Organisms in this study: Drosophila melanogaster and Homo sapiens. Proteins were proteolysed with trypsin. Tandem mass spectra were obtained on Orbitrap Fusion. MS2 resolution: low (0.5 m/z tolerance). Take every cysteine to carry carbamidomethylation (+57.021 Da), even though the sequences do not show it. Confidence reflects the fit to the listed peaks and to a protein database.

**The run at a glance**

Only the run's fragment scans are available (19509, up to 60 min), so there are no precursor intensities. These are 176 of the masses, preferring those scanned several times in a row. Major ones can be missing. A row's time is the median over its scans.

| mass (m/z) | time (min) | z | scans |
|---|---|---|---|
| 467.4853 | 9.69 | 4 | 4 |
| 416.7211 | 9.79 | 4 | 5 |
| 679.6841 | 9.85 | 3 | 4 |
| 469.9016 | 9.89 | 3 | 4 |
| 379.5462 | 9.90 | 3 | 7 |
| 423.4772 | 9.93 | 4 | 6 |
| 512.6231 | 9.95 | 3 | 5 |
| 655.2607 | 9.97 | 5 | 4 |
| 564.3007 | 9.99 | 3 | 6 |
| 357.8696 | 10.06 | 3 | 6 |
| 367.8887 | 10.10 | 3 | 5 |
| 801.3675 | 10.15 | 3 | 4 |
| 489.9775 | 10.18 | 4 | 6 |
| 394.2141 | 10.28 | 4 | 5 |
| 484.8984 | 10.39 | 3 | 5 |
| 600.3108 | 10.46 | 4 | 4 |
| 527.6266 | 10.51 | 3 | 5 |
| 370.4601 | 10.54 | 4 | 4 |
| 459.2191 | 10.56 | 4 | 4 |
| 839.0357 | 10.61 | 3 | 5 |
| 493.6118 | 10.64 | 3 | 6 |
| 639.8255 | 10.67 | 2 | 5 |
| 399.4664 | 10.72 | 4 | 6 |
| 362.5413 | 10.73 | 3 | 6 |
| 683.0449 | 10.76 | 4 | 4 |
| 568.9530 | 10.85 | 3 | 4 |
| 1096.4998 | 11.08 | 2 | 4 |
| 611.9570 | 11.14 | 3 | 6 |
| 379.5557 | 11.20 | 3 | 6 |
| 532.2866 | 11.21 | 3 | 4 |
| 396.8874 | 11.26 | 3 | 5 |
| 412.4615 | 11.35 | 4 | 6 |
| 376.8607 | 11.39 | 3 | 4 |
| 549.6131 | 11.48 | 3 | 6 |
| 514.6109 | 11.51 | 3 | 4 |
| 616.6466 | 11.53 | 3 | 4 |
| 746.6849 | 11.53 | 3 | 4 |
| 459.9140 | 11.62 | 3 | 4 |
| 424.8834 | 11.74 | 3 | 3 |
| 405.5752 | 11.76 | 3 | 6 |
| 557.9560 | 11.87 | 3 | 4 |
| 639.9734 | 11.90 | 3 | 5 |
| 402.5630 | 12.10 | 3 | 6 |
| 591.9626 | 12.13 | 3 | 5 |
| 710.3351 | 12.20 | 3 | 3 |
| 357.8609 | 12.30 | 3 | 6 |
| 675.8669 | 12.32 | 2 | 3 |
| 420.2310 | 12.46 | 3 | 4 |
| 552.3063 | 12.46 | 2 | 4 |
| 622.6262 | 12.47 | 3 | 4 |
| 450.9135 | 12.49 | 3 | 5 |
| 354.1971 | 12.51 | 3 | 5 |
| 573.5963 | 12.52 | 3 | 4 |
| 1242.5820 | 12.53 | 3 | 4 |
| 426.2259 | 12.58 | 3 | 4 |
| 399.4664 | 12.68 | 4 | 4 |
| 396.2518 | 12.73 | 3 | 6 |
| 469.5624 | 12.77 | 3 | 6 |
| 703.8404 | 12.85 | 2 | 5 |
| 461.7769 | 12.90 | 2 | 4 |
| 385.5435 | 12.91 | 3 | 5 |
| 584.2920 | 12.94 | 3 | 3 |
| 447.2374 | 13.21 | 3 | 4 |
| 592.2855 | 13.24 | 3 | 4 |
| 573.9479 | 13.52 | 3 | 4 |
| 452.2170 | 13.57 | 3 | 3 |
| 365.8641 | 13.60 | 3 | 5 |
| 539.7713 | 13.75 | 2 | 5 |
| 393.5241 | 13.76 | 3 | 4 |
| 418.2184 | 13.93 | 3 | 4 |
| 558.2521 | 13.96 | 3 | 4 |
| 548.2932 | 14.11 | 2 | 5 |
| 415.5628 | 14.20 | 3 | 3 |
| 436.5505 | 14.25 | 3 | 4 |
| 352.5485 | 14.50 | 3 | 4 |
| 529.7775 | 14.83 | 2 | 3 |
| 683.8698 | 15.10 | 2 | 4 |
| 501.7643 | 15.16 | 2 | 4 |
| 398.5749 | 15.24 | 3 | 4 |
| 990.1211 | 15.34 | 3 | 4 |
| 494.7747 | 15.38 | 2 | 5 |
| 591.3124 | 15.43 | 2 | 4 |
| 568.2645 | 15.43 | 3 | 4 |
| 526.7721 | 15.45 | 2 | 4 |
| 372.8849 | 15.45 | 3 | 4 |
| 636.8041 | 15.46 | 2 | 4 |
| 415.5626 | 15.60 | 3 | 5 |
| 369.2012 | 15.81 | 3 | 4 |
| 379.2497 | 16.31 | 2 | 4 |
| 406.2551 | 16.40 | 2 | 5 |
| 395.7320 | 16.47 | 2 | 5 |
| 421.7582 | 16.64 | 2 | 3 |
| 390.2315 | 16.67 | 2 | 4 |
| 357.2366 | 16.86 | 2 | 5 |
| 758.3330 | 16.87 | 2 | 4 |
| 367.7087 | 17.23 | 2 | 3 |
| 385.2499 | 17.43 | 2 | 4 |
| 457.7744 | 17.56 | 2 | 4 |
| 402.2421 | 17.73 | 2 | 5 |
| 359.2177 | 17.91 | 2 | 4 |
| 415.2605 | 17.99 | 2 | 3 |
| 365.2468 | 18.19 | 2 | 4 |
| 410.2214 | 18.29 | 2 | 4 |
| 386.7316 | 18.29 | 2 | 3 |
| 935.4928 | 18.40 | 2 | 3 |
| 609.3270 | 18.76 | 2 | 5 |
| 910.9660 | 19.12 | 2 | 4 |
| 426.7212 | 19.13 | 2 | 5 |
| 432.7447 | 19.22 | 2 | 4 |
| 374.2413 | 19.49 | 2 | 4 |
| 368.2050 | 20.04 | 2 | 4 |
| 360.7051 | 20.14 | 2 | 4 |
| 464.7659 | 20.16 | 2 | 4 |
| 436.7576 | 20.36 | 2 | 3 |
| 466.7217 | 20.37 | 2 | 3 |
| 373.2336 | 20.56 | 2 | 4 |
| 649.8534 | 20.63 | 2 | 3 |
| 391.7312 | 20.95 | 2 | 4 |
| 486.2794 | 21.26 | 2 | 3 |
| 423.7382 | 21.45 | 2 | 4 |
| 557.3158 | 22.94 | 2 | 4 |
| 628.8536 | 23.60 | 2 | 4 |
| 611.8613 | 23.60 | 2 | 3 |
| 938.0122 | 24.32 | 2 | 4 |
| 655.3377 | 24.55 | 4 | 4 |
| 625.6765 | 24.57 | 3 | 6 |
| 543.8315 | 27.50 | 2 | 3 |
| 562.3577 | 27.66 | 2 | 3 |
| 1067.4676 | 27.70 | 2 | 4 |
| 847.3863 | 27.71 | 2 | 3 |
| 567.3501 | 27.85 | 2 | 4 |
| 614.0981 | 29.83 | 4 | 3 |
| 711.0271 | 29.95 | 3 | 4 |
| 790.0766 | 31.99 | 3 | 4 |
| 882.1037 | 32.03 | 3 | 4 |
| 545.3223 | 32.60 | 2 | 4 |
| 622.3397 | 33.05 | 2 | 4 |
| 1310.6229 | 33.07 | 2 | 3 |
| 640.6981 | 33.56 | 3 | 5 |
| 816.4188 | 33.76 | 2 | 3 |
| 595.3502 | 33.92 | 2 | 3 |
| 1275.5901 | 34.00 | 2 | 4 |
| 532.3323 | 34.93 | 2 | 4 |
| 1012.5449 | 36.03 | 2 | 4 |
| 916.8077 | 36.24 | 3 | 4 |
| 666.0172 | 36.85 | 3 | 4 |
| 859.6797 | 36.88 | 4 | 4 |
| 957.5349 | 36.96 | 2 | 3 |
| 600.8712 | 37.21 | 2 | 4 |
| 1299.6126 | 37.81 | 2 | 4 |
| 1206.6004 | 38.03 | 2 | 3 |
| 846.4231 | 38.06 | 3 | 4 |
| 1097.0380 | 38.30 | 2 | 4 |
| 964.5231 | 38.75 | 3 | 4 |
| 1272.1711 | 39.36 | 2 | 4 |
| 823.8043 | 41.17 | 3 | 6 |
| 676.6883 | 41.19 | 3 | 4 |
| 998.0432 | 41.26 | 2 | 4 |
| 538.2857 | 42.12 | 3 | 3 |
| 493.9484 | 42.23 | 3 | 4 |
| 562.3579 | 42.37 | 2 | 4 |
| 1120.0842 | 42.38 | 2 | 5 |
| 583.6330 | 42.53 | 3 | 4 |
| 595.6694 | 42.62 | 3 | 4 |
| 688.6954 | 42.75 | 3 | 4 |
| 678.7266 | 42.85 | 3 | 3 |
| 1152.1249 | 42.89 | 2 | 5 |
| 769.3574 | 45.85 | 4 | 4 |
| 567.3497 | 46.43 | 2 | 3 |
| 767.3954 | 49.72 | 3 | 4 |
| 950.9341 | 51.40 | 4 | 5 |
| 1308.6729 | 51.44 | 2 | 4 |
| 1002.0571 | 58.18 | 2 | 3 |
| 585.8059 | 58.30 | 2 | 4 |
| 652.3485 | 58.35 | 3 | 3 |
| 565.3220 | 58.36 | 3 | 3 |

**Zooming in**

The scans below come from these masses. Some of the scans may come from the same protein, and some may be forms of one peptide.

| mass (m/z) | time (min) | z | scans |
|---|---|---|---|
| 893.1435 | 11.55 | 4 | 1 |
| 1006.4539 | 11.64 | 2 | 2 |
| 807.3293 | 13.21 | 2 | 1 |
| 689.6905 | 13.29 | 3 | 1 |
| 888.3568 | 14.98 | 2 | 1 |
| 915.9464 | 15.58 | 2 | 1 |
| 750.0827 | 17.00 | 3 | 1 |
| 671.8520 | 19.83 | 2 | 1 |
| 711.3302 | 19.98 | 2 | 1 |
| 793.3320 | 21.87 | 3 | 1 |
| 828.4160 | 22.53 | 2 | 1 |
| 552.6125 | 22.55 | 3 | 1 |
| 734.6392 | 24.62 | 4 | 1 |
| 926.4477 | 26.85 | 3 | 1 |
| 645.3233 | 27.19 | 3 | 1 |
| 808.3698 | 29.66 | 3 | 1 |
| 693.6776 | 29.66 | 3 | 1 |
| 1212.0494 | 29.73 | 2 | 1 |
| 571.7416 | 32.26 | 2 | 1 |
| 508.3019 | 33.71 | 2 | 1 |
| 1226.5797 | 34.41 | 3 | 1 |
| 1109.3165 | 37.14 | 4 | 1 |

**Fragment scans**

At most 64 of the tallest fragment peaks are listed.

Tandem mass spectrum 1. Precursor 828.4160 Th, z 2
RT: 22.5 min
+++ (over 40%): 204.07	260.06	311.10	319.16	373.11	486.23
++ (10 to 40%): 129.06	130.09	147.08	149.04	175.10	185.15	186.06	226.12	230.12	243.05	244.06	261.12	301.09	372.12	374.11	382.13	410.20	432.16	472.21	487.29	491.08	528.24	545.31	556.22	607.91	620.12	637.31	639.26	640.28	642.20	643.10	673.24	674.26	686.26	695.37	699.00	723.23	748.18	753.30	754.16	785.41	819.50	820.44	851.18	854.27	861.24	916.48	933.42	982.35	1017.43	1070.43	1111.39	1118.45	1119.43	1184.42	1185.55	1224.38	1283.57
Annotation:
| m/z | ion |
|---|---|
| 147.08 | y(1)+ |
| 204.07 | y(2)+ |
| 319.16 | y(3)+ |
| 432.16 | y(4)+ |
| 545.31 | y(5)+ |
| 674.26 | y(6)+ |
| 933.42 | y(8)+ |
| 1070.43 | y(9)+ |
| 1184.42 | y(10)+ |
| 1283.57 | y(11)+ |
| 699.00 | y(12)++ |
| 260.06 | b(2)+ |
| 373.11 | b(3)+ |
| 472.21 | b(4)+ |
| 723.23 | b(6)+ |
| 854.27 | b(7)+ |
| 982.35 | b(8)+ |
| 1111.39 | b(9)+ |
| 556.22 | b(9)++ |
| 1224.38 | b(10)+ |
| 129.06 | y(1)-H2O+ |
| 301.09 | y(3)-H2O+ |
| 528.24 | y(5)-NH3+ |
| 243.05 | b(2)-NH3+ |
| 695.37 | a(6)+ |
| 819.50 | precursor-H2O++ |
| 374.11 | b(3)+ iso1 |
| 1185.55 | y(10)+ iso1 |
Candidate: MQIVNHMQEIIDGK, firm, 99%
Source protein: Inhibitor of growth protein (Dmel\CG7379, Q9VEF5, Drosophila melanogaster)

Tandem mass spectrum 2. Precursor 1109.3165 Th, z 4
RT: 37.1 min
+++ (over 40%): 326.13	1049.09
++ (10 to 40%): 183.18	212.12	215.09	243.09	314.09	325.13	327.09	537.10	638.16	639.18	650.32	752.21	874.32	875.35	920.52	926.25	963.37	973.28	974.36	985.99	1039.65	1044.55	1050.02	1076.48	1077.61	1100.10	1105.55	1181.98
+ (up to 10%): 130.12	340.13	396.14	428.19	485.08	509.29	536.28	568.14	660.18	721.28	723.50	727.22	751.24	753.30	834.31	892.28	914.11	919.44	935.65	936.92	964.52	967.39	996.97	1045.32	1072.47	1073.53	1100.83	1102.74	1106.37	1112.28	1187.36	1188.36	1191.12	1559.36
Annotation:
| m/z | ion |
|---|---|
| 428.19 | y(4)+ |
| 485.08 | y(5)+ |
| 727.22 | y(7)+ |
| 874.32 | y(8)+ |
| 1072.47 | y(10)+ |
| 1187.36 | y(11)+ |
| 985.99 | y(18)++ |
| 1100.10 | y(20)++ |
| 935.65 | y(25)+++ |
| 1039.65 | y(28)+++ |
| 340.13 | b(3)+ |
| 568.14 | b(5)+ |
| 892.28 | b(8)+ |
| 963.37 | b(9)+ |
| 1076.48 | b(10)+ |
| 130.12 | y(1)-NH3+ |
| 215.09 | a(2)+ or y(4)++ |
| 243.09 | b(2)+ or y(5)++ |
| 964.52 | b(9)+ iso1 |
Candidate: LEPLDPNIALELPTISNNYKPMPLNQTVMDVVFNQGGSHK, good, 90%
Source protein: Transcription elongation factor B polypeptide 3 (EloA, Q9VCP0, Drosophila melanogaster)

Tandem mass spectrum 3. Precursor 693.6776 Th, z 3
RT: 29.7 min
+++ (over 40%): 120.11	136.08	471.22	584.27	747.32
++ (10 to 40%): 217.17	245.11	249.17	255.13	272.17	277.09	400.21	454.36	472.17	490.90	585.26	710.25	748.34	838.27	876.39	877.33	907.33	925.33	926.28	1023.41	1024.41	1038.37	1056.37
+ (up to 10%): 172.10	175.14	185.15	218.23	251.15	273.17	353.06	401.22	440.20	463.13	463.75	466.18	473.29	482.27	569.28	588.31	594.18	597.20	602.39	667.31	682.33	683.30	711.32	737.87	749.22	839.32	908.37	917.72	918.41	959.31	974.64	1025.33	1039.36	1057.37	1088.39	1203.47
Annotation:
| m/z | ion |
|---|---|
| 175.14 | y(1)+ |
| 272.17 | y(2)+ |
| 400.21 | y(3)+ |
| 471.22 | y(4)+ |
| 584.27 | y(5)+ |
| 747.32 | y(6)+ |
| 876.39 | y(7)+ |
| 1023.41 | y(8)+ |
| 918.41 | y(15)++ |
| 974.64 | y(16)++ |
| 245.11 | b(2)+ |
| 597.20 | b(5)+ |
| 710.25 | b(6)+ |
| 838.27 | b(7)+ |
| 925.33 | b(8)+ |
| 463.13 | b(8)++ |
| 1056.37 | b(9)+ |
| 1203.47 | b(10)+ |
| 602.39 | b(10)++ |
| 255.13 | y(2)-NH3+ |
| 907.33 | b(8)-H2O+ |
| 454.36 | b(8)-H2O++ |
| 1038.37 | b(9)-H2O+ |
| 217.17 | a(2)+ |
| 682.33 | a(6)+ |
| 120.11 | immonium F |
| 136.08 | immonium Y |
| 401.22 | y(3)+ iso1 |
| 472.17 | y(4)+ iso1 |
| 585.26 | y(5)+ iso1 |
| 711.32 | b(6)+ iso1 |
| 839.32 | b(7)+ iso1 |
| 877.33 | y(7)+ iso1 |
| 908.37 | b(8)-H2O+ iso1 |
| 926.28 | b(8)+ iso1 |
| 1024.41 | y(8)+ iso1 |
Candidate: MLSQHLQSMFEYLAQPR, firm, 99%
Source protein: Cyclin-dependent kinase 9 (Cdk9, O17432, Drosophila melanogaster)

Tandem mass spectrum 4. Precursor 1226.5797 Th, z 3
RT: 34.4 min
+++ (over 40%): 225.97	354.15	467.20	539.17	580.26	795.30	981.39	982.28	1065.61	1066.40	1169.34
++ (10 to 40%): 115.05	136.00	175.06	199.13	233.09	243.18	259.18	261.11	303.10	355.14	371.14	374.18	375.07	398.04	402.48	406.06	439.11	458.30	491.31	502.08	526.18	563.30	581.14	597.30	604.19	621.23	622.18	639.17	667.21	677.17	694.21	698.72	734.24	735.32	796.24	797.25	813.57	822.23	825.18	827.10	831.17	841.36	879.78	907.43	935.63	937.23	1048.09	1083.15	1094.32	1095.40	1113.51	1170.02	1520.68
Annotation:
| m/z | ion |
|---|---|
| 175.06 | y(1)+ |
| 303.10 | y(2)+ |
| 539.17 | y(4)+ |
| 667.21 | y(5)+ |
| 795.30 | y(6)+ |
| 981.39 | y(7)+ |
| 491.31 | y(7)++ |
| 597.30 | y(9)++ |
| 813.57 | y(13)++ |
| 935.63 | y(15)++ |
| 1065.61 | y(17)++ |
| 1169.34 | y(28)+++ |
| 398.04 | b(4)+ |
| 526.18 | b(5)+ |
| 639.17 | b(6)+ |
| 1113.51 | y(18)-H2O++ |
| 621.23 | b(6)-H2O+ |
| 734.24 | b(7)-H2O+ |
| 735.32 | b(7)-NH3+ |
| 1094.32 | y(26)+++ or y(8)+ |
| 1520.68 | y(24)++ or a(13)+ |
| 136.00 | immonium Y |
| 796.24 | y(6)+ iso1 |
| 982.28 | y(7)+ iso1 |
Candidate: ATPQQLLNFEEYNPYLMDDSDVLWQQHVQR, firm, 99%
Source protein: Transcription elongation factor B polypeptide 3 (EloA, Q9VCP0, Drosophila melanogaster)

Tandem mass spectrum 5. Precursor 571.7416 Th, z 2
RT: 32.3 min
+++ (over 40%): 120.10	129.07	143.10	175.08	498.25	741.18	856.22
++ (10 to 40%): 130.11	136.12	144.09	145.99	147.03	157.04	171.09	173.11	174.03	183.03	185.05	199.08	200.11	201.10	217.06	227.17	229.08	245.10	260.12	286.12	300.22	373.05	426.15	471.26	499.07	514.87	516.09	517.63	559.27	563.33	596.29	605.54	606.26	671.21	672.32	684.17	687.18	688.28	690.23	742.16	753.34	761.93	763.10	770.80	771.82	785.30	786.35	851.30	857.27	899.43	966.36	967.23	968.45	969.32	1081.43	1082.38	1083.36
Annotation:
| m/z | ion |
|---|---|
| 175.08 | y(1)+ |
| 498.25 | y(3)+ |
| 684.17 | y(4)+ |
| 741.18 | y(5)+ |
| 856.22 | y(6)+ |
| 969.32 | y(7)+ |
| 157.04 | y(1)-H2O+ |
| 145.99 | a(1)+ |
| 136.12 | immonium Y |
| 499.07 | y(3)+ iso1 |
| 742.16 | y(5)+ iso1 |
| 857.27 | y(6)+ iso1 |
Candidate: (ac)-MLDGWYCR, firm, 99%
Source protein: RE49814p (CG18004-RA, C6SV52, Drosophila melanogaster)

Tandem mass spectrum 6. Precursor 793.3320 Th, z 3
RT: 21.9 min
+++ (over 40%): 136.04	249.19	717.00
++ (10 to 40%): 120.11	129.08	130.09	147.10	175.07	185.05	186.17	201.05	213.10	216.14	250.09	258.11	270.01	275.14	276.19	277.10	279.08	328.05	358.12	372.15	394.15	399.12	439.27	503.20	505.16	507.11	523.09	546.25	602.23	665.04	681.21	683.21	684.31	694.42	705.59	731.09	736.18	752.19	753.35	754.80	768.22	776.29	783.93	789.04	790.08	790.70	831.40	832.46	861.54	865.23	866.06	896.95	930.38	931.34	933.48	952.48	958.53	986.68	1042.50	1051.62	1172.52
Annotation:
| m/z | ion |
|---|---|
| 147.10 | y(1)+ |
| 276.19 | y(2)+ |
| 439.27 | y(3)+ |
| 681.21 | y(5)+ |
| 768.22 | y(6)+ |
| 1172.52 | y(9)+ |
| 717.00 | y(11)++ |
| 790.70 | y(12)++ |
| 1051.62 | y(16)++ |
| 277.10 | b(2)+ |
| 684.31 | b(5)+ |
| 129.08 | y(1)-H2O+ |
| 258.11 | y(2)-H2O+ |
| 503.20 | b(4)-H2O+ |
| 249.19 | a(2)+ |
| 120.11 | immonium F |
| 136.04 | immonium Y |
Candidate: YIEDYDFPYCDESNKYEK, firm, 99%
Source protein: Cyclin-dependent kinase 9 (Cdk9, O17432, Drosophila melanogaster)

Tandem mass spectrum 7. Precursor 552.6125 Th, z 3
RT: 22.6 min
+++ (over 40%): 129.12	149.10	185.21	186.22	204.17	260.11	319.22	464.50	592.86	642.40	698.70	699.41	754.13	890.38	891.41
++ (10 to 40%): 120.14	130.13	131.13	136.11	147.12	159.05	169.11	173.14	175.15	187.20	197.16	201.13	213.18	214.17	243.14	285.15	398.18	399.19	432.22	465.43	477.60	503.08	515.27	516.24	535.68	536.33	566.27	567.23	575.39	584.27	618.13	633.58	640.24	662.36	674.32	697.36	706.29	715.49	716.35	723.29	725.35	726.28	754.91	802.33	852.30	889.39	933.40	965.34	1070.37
Same neutral mass as scan 1, at another charge and at about the same time. The peaks in common include that scan's b(6)+, y(1)+, y(2)+, y(3)+, y(4)+, y(6)+, y(8)+ and y(12)++.
Annotation:
| m/z | ion |
|---|---|
| 147.12 | y(1)+ |
| 204.17 | y(2)+ |
| 319.22 | y(3)+ |
| 432.22 | y(4)+ |
| 674.32 | y(6)+ |
| 802.33 | y(7)+ |
| 933.40 | y(8)+ |
| 535.68 | y(9)++ |
| 592.86 | y(10)++ |
| 642.40 | y(11)++ |
| 698.70 | y(12)++ |
| 260.11 | b(2)+ |
| 723.29 | b(6)+ |
| 129.12 | y(1)-H2O+ |
| 706.29 | b(6)-NH3+ |
Candidate: MQIVNHMQEIIDGK, firm, 99%
Source protein: Inhibitor of growth protein (Dmel\CG7379, Q9VEF5, Drosophila melanogaster)

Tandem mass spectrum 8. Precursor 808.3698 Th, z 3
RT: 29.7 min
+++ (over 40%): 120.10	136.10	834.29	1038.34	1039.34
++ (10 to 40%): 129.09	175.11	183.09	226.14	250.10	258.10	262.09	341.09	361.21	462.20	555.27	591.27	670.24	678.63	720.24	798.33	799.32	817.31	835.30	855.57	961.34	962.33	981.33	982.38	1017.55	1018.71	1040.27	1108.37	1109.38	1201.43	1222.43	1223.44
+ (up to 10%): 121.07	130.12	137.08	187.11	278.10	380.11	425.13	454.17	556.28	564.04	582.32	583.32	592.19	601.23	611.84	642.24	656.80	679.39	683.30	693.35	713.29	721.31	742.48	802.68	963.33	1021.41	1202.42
Annotation:
| m/z | ion |
|---|---|
| 175.11 | y(1)+ |
| 361.21 | y(2)+ |
| 462.20 | y(3)+ |
| 591.27 | y(4)+ |
| 720.24 | y(5)+ |
| 834.29 | y(6)+ |
| 981.33 | y(7)+ |
| 1038.34 | y(8)+ |
| 1201.43 | y(9)+ |
| 601.23 | y(9)++ |
| 226.14 | b(2)+ |
| 582.32 | b(6)+ |
| 683.30 | b(7)+ |
| 798.33 | b(8)+ |
| 961.34 | b(9)+ |
| 1108.37 | b(10)+ |
| 1222.43 | b(11)+ |
| 611.84 | b(11)++ |
| 693.35 | b(12)++ |
| 817.31 | y(6)-NH3+ |
| 1021.41 | y(8)-NH3+ |
| 713.29 | b(13)-NH3++ or b(13)-H2O++ |
| 120.10 | immonium F |
| 136.10 | immonium Y |
| 592.19 | y(4)+ iso1 |
| 721.31 | y(5)+ iso1 |
| 799.32 | b(8)+ iso1 |
| 835.30 | y(6)+ iso1 |
| 962.33 | b(9)+ iso1 |
| 982.38 | y(7)+ iso1 |
| 1039.34 | y(8)+ iso1 |
| 1109.38 | b(10)+ iso1 |
| 1202.42 | y(9)+ iso1 |
Candidate: KPGADITDYFNYGFNEETWR, firm, 99%
Source protein: Factor interacting with poly(A) polymerase 1 (Fip1, Q9VN31, Drosophila melanogaster)

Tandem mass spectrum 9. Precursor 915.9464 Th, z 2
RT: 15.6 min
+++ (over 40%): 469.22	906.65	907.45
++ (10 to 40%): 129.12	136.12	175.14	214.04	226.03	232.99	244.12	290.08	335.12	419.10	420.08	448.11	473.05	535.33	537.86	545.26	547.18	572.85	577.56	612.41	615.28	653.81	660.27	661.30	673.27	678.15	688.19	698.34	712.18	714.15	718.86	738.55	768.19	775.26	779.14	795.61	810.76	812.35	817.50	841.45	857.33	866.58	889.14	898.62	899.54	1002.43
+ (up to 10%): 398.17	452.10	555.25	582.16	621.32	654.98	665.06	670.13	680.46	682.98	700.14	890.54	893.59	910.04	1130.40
Annotation:
| m/z | ion |
|---|---|
| 175.14 | y(1)+ |
| 290.08 | y(2)+ |
| 419.10 | y(3)+ |
| 547.18 | y(4)+ |
| 660.27 | y(5)+ |
| 775.26 | y(6)+ |
| 1002.43 | y(8)+ |
| 1130.40 | y(9)+ |
| 555.25 | b(5)-H2O+ |
| 812.35 | b(7)-NH3+ |
| 214.04 | a(2)+ |
| 545.26 | a(5)+ |
| 673.27 | a(6)+ |
| 906.65 | precursor-H2O++ |
Candidate: QLDTDQQNLDLKEDR, firm, 99%
Source protein: Inhibitor of growth protein (Dmel\CG7379, Q9VEF5, Drosophila melanogaster)

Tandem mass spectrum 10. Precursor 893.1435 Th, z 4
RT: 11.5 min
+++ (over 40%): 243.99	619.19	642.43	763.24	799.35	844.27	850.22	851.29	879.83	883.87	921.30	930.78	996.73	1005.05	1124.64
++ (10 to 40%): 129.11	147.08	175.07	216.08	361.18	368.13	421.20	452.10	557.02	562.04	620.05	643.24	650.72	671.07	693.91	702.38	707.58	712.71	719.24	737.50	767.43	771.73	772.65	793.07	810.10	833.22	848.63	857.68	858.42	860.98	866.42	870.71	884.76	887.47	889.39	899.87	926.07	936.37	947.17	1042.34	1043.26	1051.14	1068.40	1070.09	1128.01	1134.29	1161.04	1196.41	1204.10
Annotation:
| m/z | ion |
|---|---|
| 175.07 | y(1)+ |
| 361.18 | y(3)+ |
| 562.04 | y(6)+ |
| 619.19 | y(7)+ |
| 763.24 | y(9)+ |
| 850.22 | y(10)+ |
| 921.30 | y(11)+ |
| 421.20 | b(7)++ |
| 650.72 | b(12)++ |
| 707.58 | b(13)++ |
| 771.73 | b(14)++ |
| 1124.64 | b(21)++ |
| 833.22 | y(10)-NH3+ |
| 1196.41 | b(11)-NH3+ |
| 129.11 | a(1)+ |
| 883.87 | y(19)++ or b(25)+++ |
| 620.05 | y(7)+ iso1 |
| 851.29 | y(10)+ iso1 |
Candidate: RRNESVVNNGSSLEM(ox)GGNESNSANEASGSGGGSGER, good, 90%
Source protein: Inhibitor of growth protein (Dmel\CG7379, Q9VEF5, Drosophila melanogaster)

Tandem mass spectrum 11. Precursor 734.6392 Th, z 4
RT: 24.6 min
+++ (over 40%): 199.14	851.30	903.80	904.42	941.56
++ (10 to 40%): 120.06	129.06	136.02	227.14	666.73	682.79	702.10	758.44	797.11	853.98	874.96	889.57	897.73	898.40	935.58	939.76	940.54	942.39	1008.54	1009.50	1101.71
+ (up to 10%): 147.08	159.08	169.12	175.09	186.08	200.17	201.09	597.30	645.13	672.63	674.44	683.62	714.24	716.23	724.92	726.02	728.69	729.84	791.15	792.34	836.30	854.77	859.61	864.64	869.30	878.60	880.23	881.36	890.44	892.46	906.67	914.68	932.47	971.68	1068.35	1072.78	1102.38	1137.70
Annotation:
| m/z | ion |
|---|---|
| 175.09 | y(1)+ |
| 853.98 | y(15)++ |
| 889.57 | y(16)++ |
| 1008.54 | y(18)++ |
| 1101.71 | y(20)++ |
| 758.44 | y(21)+++ |
| 851.30 | y(23)+++ |
| 874.96 | y(24)+++ |
| 903.80 | y(25)+++ |
| 227.14 | b(2)+ |
| 199.14 | a(2)+ |
| 892.46 | a(9)+ |
| 797.11 | y(22)+++ or y(14)++ |
| 941.56 | y(26)+++ or b(18)-H2O++ |
| 136.02 | immonium Y |
Candidate: ILSAYDAGEHTALNDQSLRPPVTPLTR, firm, 99%
Source protein: Retinoblastoma family protein (Rbf, Q24472, Drosophila melanogaster)

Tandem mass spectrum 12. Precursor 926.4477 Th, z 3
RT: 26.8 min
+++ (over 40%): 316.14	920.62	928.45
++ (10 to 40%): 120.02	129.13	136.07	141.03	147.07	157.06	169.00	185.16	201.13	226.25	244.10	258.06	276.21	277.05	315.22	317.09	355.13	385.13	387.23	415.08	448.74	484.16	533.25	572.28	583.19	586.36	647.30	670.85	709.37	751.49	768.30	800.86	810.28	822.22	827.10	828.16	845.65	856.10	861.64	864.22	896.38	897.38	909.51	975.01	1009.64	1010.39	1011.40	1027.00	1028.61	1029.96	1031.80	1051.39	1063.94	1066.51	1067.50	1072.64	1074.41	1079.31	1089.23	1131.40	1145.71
Annotation:
| m/z | ion |
|---|---|
| 147.07 | y(1)+ |
| 276.21 | y(2)+ |
| 533.25 | y(4)+ |
| 896.38 | y(7)+ |
| 1009.64 | y(8)+ |
| 864.22 | y(13)++ |
| 928.45 | y(14)++ |
| 185.16 | b(2)+ |
| 387.23 | b(4)+ |
| 1051.39 | b(9)+ |
| 1010.39 | b(16)++ |
| 1066.51 | b(17)++ |
| 129.13 | y(1)-H2O+ |
| 157.06 | a(2)+ |
| 920.62 | precursor-H2O+++ |
| 120.02 | immonium F |
| 136.07 | immonium Y |
Candidate: ALDSSYREEYFEDYLHLLKEEK, firm, 99%
Source protein: Factor interacting with poly(A) polymerase 1 (Fip1, Q9VN31, Drosophila melanogaster)

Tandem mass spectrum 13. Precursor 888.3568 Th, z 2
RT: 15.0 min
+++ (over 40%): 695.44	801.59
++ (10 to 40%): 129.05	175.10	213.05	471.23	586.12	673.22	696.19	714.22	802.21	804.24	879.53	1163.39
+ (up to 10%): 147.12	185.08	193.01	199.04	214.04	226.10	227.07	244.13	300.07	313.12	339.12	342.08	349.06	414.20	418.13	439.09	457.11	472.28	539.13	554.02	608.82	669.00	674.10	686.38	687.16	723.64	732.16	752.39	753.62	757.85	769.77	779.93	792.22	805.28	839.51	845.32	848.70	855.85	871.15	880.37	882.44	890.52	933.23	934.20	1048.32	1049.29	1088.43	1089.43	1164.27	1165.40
Annotation:
| m/z | ion |
|---|---|
| 414.20 | y(4)+ |
| 471.23 | y(5)+ |
| 586.12 | y(6)+ |
| 673.22 | y(7)+ |
| 804.24 | y(8)+ |
| 933.23 | y(9)+ |
| 1048.32 | y(10)+ |
| 1163.39 | y(11)+ |
| 695.44 | y(13)++ |
| 801.59 | y(15)++ |
| 300.07 | y(3)-NH3+ |
| 686.38 | y(13)-H2O++ |
| 147.12 | a(2)+ |
| 244.13 | a(3)+ |
| 175.10 | y(1)+ or b(2)+ |
| 879.53 | precursor-H2O++ |
| 472.28 | y(5)+ iso1 |
| 674.10 | y(7)+ iso1 |
| 805.28 | y(8)+ iso1 |
| 934.20 | y(9)+ iso1 |
| 1049.29 | y(10)+ iso1 |
| 1164.27 | y(11)+ iso1 |
Candidate: SSPDPEDDEMSDGPAAR, firm, 99%
Source protein: Factor interacting with poly(A) polymerase 1 (Fip1, Q9VN31, Drosophila melanogaster)

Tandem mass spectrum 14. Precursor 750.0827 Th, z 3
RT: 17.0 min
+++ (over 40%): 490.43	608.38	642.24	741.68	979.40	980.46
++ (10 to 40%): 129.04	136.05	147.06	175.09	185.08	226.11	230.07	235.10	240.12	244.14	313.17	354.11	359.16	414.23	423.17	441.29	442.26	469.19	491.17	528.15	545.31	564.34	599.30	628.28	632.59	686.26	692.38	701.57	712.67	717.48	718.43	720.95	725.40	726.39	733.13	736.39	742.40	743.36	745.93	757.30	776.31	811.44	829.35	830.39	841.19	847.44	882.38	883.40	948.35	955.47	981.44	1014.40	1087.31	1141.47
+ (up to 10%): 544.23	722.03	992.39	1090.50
Annotation:
| m/z | ion |
|---|---|
| 147.06 | y(1)+ |
| 244.14 | y(2)+ |
| 544.23 | y(5)+ |
| 882.38 | y(8)+ |
| 979.40 | y(9)+ |
| 490.43 | y(9)++ |
| 742.40 | b(7)+ |
| 829.35 | b(8)+ |
| 1141.47 | b(11)+ |
| 226.11 | y(2)-H2O+ |
| 1090.50 | y(10)-NH3+ |
| 811.44 | b(8)-H2O+ |
| 129.04 | y(1)-H2O+ or b(2)++ |
| 743.36 | b(7)+ iso1 |
| 883.40 | y(8)+ iso1 |
| 980.46 | y(9)+ iso1 |
Candidate: KQLTATVSPSQQPPQLQTAPK, good, 90%
Source protein: RE49814p (CG18004-RA, C6SV52, Drosophila melanogaster)

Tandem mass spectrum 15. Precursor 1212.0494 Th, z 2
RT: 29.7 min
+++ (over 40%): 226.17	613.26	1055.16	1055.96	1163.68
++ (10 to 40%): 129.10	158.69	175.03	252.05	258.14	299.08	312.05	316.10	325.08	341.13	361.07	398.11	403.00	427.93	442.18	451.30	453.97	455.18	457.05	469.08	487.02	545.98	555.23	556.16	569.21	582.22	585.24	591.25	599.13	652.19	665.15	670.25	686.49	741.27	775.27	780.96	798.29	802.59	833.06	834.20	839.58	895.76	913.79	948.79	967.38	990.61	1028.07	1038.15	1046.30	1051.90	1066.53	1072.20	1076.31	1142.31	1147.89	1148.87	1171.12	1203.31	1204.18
Same neutral mass as scan 8, in a different charge state and at about the same time. The peaks in common include scan 8's b(2)+, b(6)+, b(8)+, y(1)+, y(2)+ and y(4)+.
Annotation:
| m/z | ion |
|---|---|
| 175.03 | y(1)+ |
| 361.07 | y(2)+ |
| 591.25 | y(4)+ |
| 1147.89 | y(19)++ |
| 226.17 | b(2)+ |
| 469.08 | b(5)+ |
| 582.22 | b(6)+ |
| 798.29 | b(8)+ |
| 1203.31 | precursor-H2O++ |
Candidate: KPGADITDYFNYGFNEETWR, firm, 99%
Source protein: Factor interacting with poly(A) polymerase 1 (Fip1, Q9VN31, Drosophila melanogaster)

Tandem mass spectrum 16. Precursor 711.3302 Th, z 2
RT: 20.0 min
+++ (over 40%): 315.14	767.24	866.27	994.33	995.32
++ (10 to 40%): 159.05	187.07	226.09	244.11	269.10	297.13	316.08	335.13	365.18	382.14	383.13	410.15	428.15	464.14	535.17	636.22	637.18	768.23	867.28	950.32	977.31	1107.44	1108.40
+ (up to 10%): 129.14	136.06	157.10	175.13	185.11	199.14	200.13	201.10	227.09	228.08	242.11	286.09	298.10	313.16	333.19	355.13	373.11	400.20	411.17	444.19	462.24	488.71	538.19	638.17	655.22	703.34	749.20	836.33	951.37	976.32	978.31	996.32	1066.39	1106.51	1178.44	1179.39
Annotation:
| m/z | ion |
|---|---|
| 175.13 | y(1)+ |
| 335.13 | y(2)+ |
| 464.14 | y(3)+ |
| 535.17 | y(4)+ |
| 636.22 | y(5)+ |
| 767.24 | y(6)+ |
| 866.27 | y(7)+ |
| 994.33 | y(8)+ |
| 1107.44 | y(9)+ |
| 1178.44 | y(10)+ |
| 244.11 | b(2)+ |
| 315.14 | b(3)+ |
| 428.15 | b(4)+ |
| 655.22 | b(6)+ |
| 157.10 | y(1)-H2O+ |
| 749.20 | y(6)-H2O+ |
| 976.32 | y(8)-H2O+ |
| 977.31 | y(8)-NH3+ |
| 488.71 | y(8)-H2O++ |
| 226.09 | b(2)-H2O+ |
| 297.13 | b(3)-H2O+ |
| 410.15 | b(4)-H2O+ |
| 538.19 | b(5)-H2O+ |
| 400.20 | a(4)+ |
| 637.18 | y(5)+ iso1 |
| 768.23 | y(6)+ iso1 |
| 867.28 | y(7)+ iso1 |
| 978.31 | y(8)-NH3+ iso1 |
| 995.32 | y(8)+ iso1 |
| 1108.40 | y(9)+ iso1 |
| 1179.39 | y(10)+ iso1 |
Candidate: ENAIQVMTAECR, firm, 99%
Source protein: Factor interacting with poly(A) polymerase 1 (Fip1, Q9VN31, Drosophila melanogaster)

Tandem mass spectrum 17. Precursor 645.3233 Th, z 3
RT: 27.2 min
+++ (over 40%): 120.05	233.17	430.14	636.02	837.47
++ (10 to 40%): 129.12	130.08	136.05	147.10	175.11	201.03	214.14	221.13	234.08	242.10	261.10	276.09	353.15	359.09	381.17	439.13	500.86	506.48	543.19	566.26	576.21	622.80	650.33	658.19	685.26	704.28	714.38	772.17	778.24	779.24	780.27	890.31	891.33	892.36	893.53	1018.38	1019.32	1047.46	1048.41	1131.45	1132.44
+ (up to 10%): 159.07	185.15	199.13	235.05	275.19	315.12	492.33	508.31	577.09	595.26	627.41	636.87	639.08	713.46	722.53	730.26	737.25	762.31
Annotation:
| m/z | ion |
|---|---|
| 175.11 | y(1)+ |
| 276.09 | y(2)+ |
| 439.13 | y(3)+ |
| 576.21 | y(4)+ |
| 704.28 | y(5)+ |
| 890.31 | y(6)+ |
| 1018.38 | y(7)+ |
| 1131.45 | y(8)+ |
| 566.26 | y(8)++ |
| 622.80 | y(9)++ |
| 658.19 | y(10)++ |
| 722.53 | y(11)++ |
| 837.47 | y(13)++ |
| 261.10 | b(2)+ |
| 713.46 | y(11)-H2O++ |
| 233.17 | a(2)+ |
| 120.05 | immonium F |
| 136.05 | immonium Y |
| 159.07 | immonium W |
| 577.09 | y(4)+ iso1 |
| 1019.32 | y(7)+ iso1 |
| 1132.44 | y(8)+ iso1 |
Candidate: FIDDQAILQWQHYTR, firm, 99%
Source protein: Mediator of RNA polymerase II transcription subunit 31 (MED31, Q8IH24, Drosophila melanogaster)

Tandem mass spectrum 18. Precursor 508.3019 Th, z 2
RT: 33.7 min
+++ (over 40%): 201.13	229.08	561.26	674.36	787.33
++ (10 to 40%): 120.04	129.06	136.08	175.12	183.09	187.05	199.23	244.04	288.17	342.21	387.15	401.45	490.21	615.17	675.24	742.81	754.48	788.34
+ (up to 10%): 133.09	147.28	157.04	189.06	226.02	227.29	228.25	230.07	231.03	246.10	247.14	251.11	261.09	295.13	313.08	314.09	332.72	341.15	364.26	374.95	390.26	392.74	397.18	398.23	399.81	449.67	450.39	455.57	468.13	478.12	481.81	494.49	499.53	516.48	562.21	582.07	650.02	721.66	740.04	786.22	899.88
Annotation:
| m/z | ion |
|---|---|
| 175.12 | y(1)+ |
| 288.17 | y(2)+ |
| 561.26 | y(4)+ |
| 674.36 | y(5)+ |
| 787.33 | y(6)+ |
| 229.08 | b(2)+ |
| 342.21 | b(3)+ |
| 615.17 | b(5)+ |
| 157.04 | y(1)-H2O+ |
| 201.13 | a(2)+ |
| 314.09 | a(3)+ |
| 499.53 | precursor-H2O++ |
| 562.21 | y(4)+ iso1 |
| 675.24 | y(5)+ iso1 |
| 788.34 | y(6)+ iso1 |
Candidate: DLLLCLLR, firm, 99%
Source protein: Autophagy-related 1, isoform B (Atg1, Q8MQJ7, Drosophila melanogaster)

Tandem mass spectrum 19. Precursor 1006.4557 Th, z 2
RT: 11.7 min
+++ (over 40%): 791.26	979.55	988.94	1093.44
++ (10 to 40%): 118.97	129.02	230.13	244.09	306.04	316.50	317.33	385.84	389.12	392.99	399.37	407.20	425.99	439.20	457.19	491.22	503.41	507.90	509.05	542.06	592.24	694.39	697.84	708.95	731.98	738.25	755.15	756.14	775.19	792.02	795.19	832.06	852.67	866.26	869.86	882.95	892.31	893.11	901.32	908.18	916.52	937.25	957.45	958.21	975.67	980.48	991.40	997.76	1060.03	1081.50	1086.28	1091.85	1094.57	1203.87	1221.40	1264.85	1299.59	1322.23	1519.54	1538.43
Annotation:
| m/z | ion |
|---|---|
| 306.04 | y(2)+ |
| 407.20 | y(3)+ |
| 694.39 | y(6)+ |
| 892.31 | y(8)+ |
| 1093.44 | y(10)+ |
| 230.13 | b(2)+ |
| 317.33 | b(3)+ |
| 389.12 | y(3)-H2O+ |
| 1519.54 | y(14)-H2O+ |
| 457.19 | b(5)-H2O+ |
| 901.32 | b(9)-H2O+ |
| 791.26 | y(7)+ or b(8)+ |
| 1221.40 | b(12)+ or y(11)+ |
| 997.76 | precursor-H2O++ |
| 893.11 | y(8)+ iso1 |
| 1094.57 | y(10)+ iso1 |
Candidate: TQSSANTTQSNTPESATMR, firm, 99%
Source protein: CLIP-associating protein (chb, Q9NBD7, Drosophila melanogaster)

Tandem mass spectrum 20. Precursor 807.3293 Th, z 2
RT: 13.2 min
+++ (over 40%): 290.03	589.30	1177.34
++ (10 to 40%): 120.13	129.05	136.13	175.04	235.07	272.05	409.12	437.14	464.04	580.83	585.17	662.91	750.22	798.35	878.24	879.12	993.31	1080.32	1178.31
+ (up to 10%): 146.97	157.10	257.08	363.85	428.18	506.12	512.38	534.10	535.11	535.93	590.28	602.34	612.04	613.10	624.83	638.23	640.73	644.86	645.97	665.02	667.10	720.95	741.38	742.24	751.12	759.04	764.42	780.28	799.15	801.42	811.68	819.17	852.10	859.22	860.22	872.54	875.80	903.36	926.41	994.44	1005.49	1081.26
Annotation:
| m/z | ion |
|---|---|
| 464.04 | y(3)+ |
| 535.11 | y(4)+ |
| 750.22 | y(6)+ |
| 878.24 | y(7)+ |
| 993.31 | y(8)+ |
| 1080.32 | y(9)+ |
| 1177.34 | y(10)+ |
| 589.30 | y(10)++ |
| 662.91 | y(11)++ |
| 290.03 | b(3)+ |
| 437.14 | b(4)+ |
| 534.10 | b(5)+ |
| 860.22 | y(7)-H2O+ |
| 272.05 | b(3)-H2O+ |
| 146.97 | a(2)+ |
| 409.12 | a(4)+ |
| 506.12 | a(5)+ |
| 175.04 | y(1)+ or b(2)+ |
| 798.35 | precursor-H2O++ |
| 120.13 | immonium F |
| 751.12 | y(6)+ iso1 |
| 879.12 | y(7)+ iso1 |
| 994.44 | y(8)+ iso1 |
| 1081.26 | y(9)+ iso1 |
| 1178.31 | y(10)+ iso1 |
Candidate: SSDFPSDQSQACER, firm, 99%
Source protein: CLIP-associating protein (chb, Q9NBD7, Drosophila melanogaster)

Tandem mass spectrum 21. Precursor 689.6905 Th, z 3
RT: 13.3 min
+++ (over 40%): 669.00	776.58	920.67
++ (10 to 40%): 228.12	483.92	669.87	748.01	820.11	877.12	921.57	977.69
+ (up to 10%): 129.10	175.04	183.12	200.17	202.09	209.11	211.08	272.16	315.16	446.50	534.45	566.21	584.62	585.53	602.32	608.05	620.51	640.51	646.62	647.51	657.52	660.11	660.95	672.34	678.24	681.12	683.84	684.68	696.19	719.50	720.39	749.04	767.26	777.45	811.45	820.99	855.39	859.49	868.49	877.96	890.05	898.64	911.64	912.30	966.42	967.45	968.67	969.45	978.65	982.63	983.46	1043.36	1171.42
Annotation:
| m/z | ion |
|---|---|
| 175.04 | y(1)+ |
| 272.16 | y(2)+ |
| 966.42 | y(9)+ |
| 483.92 | y(9)++ |
| 534.45 | y(10)++ |
| 620.51 | y(12)++ |
| 669.00 | y(13)++ |
| 719.50 | y(14)++ |
| 748.01 | y(15)++ |
| 776.58 | y(16)++ |
| 820.11 | y(17)++ |
| 877.12 | y(18)++ |
| 920.67 | y(19)++ |
| 977.69 | y(20)++ |
| 228.12 | b(2)+ |
| 315.16 | b(3)+ |
| 898.64 | b(19)++ |
| 211.08 | b(2)-NH3+ |
| 200.17 | a(2)+ |
| 967.45 | y(9)+ iso1 |
Candidate: LNSNSGGTPATTPGSVTPRPR, firm, 99%
Source protein: CLIP-associating protein (chb, Q9NBD7, Drosophila melanogaster)

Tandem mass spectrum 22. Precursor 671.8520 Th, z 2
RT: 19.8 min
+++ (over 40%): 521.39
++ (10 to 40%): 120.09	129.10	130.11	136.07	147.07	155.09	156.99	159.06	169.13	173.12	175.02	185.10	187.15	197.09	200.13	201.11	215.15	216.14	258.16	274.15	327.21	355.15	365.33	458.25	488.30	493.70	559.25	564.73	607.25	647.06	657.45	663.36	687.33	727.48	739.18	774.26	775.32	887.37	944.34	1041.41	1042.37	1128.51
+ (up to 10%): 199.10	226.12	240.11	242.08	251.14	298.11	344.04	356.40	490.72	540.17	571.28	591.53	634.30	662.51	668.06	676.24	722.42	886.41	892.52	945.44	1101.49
Annotation:
| m/z | ion |
|---|---|
| 175.02 | y(1)+ |
| 488.30 | y(4)+ |
| 559.25 | y(5)+ |
| 687.33 | y(6)+ |
| 774.26 | y(7)+ |
| 887.37 | y(8)+ |
| 944.34 | y(9)+ |
| 1041.41 | y(10)+ |
| 521.39 | y(10)++ |
| 1128.51 | y(11)+ |
| 564.73 | y(11)++ |
| 215.15 | b(2)+ |
| 156.99 | y(1)-H2O+ |
| 197.09 | b(2)-H2O+ |
| 187.15 | a(2)+ |
| 274.15 | a(3)+ |
| 775.32 | y(7)+ iso1 |
| 945.44 | y(9)+ iso1 |
| 1042.37 | y(10)+ iso1 |
Candidate: DVSPGISQAEIAR, tentative, 50% / DVSPGLSQAEIAR, tentative, 50%
The I/L forms fit the peaks equally well.
Source protein: RE49814p (CG18004-RA, C6SV52, Drosophila melanogaster)

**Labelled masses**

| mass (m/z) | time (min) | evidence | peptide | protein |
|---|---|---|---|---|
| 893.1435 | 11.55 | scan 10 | RRNESVVNNGSSLEM(ox)GGNESNSANEASGSGGGSGER | Inhibitor of growth protein (Q9VEF5) |
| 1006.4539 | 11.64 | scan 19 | TQSSANTTQSNTPESATMR | chb |
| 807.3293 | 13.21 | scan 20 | SSDFPSDQSQACER | chb |
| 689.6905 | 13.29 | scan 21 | LNSNSGGTPATTPGSVTPRPR | chb |
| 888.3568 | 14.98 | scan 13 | SSPDPEDDEMSDGPAAR | Fip1 |
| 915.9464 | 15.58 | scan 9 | QLDTDQQNLDLKEDR | Inhibitor of growth protein (Q9VEF5) |
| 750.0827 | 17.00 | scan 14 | KQLTATVSPSQQPPQLQTAPK | RE49814p (C6SV52) |
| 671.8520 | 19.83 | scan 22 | DVSPGISQAEIAR (I or L uncertain) | RE49814p (C6SV52) |
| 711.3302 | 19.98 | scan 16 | ENAIQVMTAECR | Fip1 |
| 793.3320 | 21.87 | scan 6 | YIEDYDFPYCDESNKYEK | Cdk9 |
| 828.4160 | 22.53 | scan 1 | MQIVNHMQEIIDGK | Inhibitor of growth protein (Q9VEF5) |
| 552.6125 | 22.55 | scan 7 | MQIVNHMQEIIDGK | Inhibitor of growth protein (Q9VEF5) |
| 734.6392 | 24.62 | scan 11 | ILSAYDAGEHTALNDQSLRPPVTPLTR | Rbf |
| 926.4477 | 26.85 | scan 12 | ALDSSYREEYFEDYLHLLKEEK | Fip1 |
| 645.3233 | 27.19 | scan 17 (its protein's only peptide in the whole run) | FIDDQAILQWQHYTR | MED31 (rests on one peptide) |
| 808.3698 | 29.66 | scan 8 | KPGADITDYFNYGFNEETWR | Fip1 |
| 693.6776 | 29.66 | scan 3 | MLSQHLQSMFEYLAQPR | Cdk9 |
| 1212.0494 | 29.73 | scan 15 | KPGADITDYFNYGFNEETWR | Fip1 |
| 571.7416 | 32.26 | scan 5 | (ac)-MLDGWYCR | RE49814p (C6SV52) |
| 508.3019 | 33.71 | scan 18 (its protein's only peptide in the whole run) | DLLLCLLR | Atg1 (rests on one peptide) |
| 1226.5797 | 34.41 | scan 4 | ATPQQLLNFEEYNPYLMDDSDVLWQQHVQR | EloA |
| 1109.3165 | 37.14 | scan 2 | LEPLDPNIALELPTISNNYKPMPLNQTVMDVVFNQGGSHK | EloA |

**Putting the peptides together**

- Scans 1, 7, 9 and 10: 3 peptides of Inhibitor of growth protein (Dmel\CG7379, Q9VEF5, Drosophila melanogaster). These scans cover residues 94-107, 110-124 and 235-270 of its 433 residues.
- Scans 2 and 4: 2 peptides of Transcription elongation factor B polypeptide 3 (EloA, Q9VCP0, Drosophila melanogaster). These scans cover residues 360-399 and 473-502 of its 643 residues.
- Scans 3 and 6: 2 peptides of Cyclin-dependent kinase 9 (Cdk9, O17432, Drosophila melanogaster). These scans cover residues 35-52 and 359-375 of its 404 residues.
- Scans 5, 14 and 22: 3 peptides of RE49814p (CG18004-RA, C6SV52, Drosophila melanogaster). These scans cover residues 1-8 and 198-231 of its 297 residues.
- Scans 8, 12, 13, 15 and 16: 4 peptides of Factor interacting with poly(A) polymerase 1 (Fip1, Q9VN31, Drosophila melanogaster). These scans cover residues 122-138, 232-251, 359-370 and 566-587 of its 701 residues.
- Scans 19, 20 and 21: 3 peptides of CLIP-associating protein (chb, Q9NBD7, Drosophila melanogaster). These scans cover residues 632-652, 994-1007 and 1189-1207 of its 1491 residues.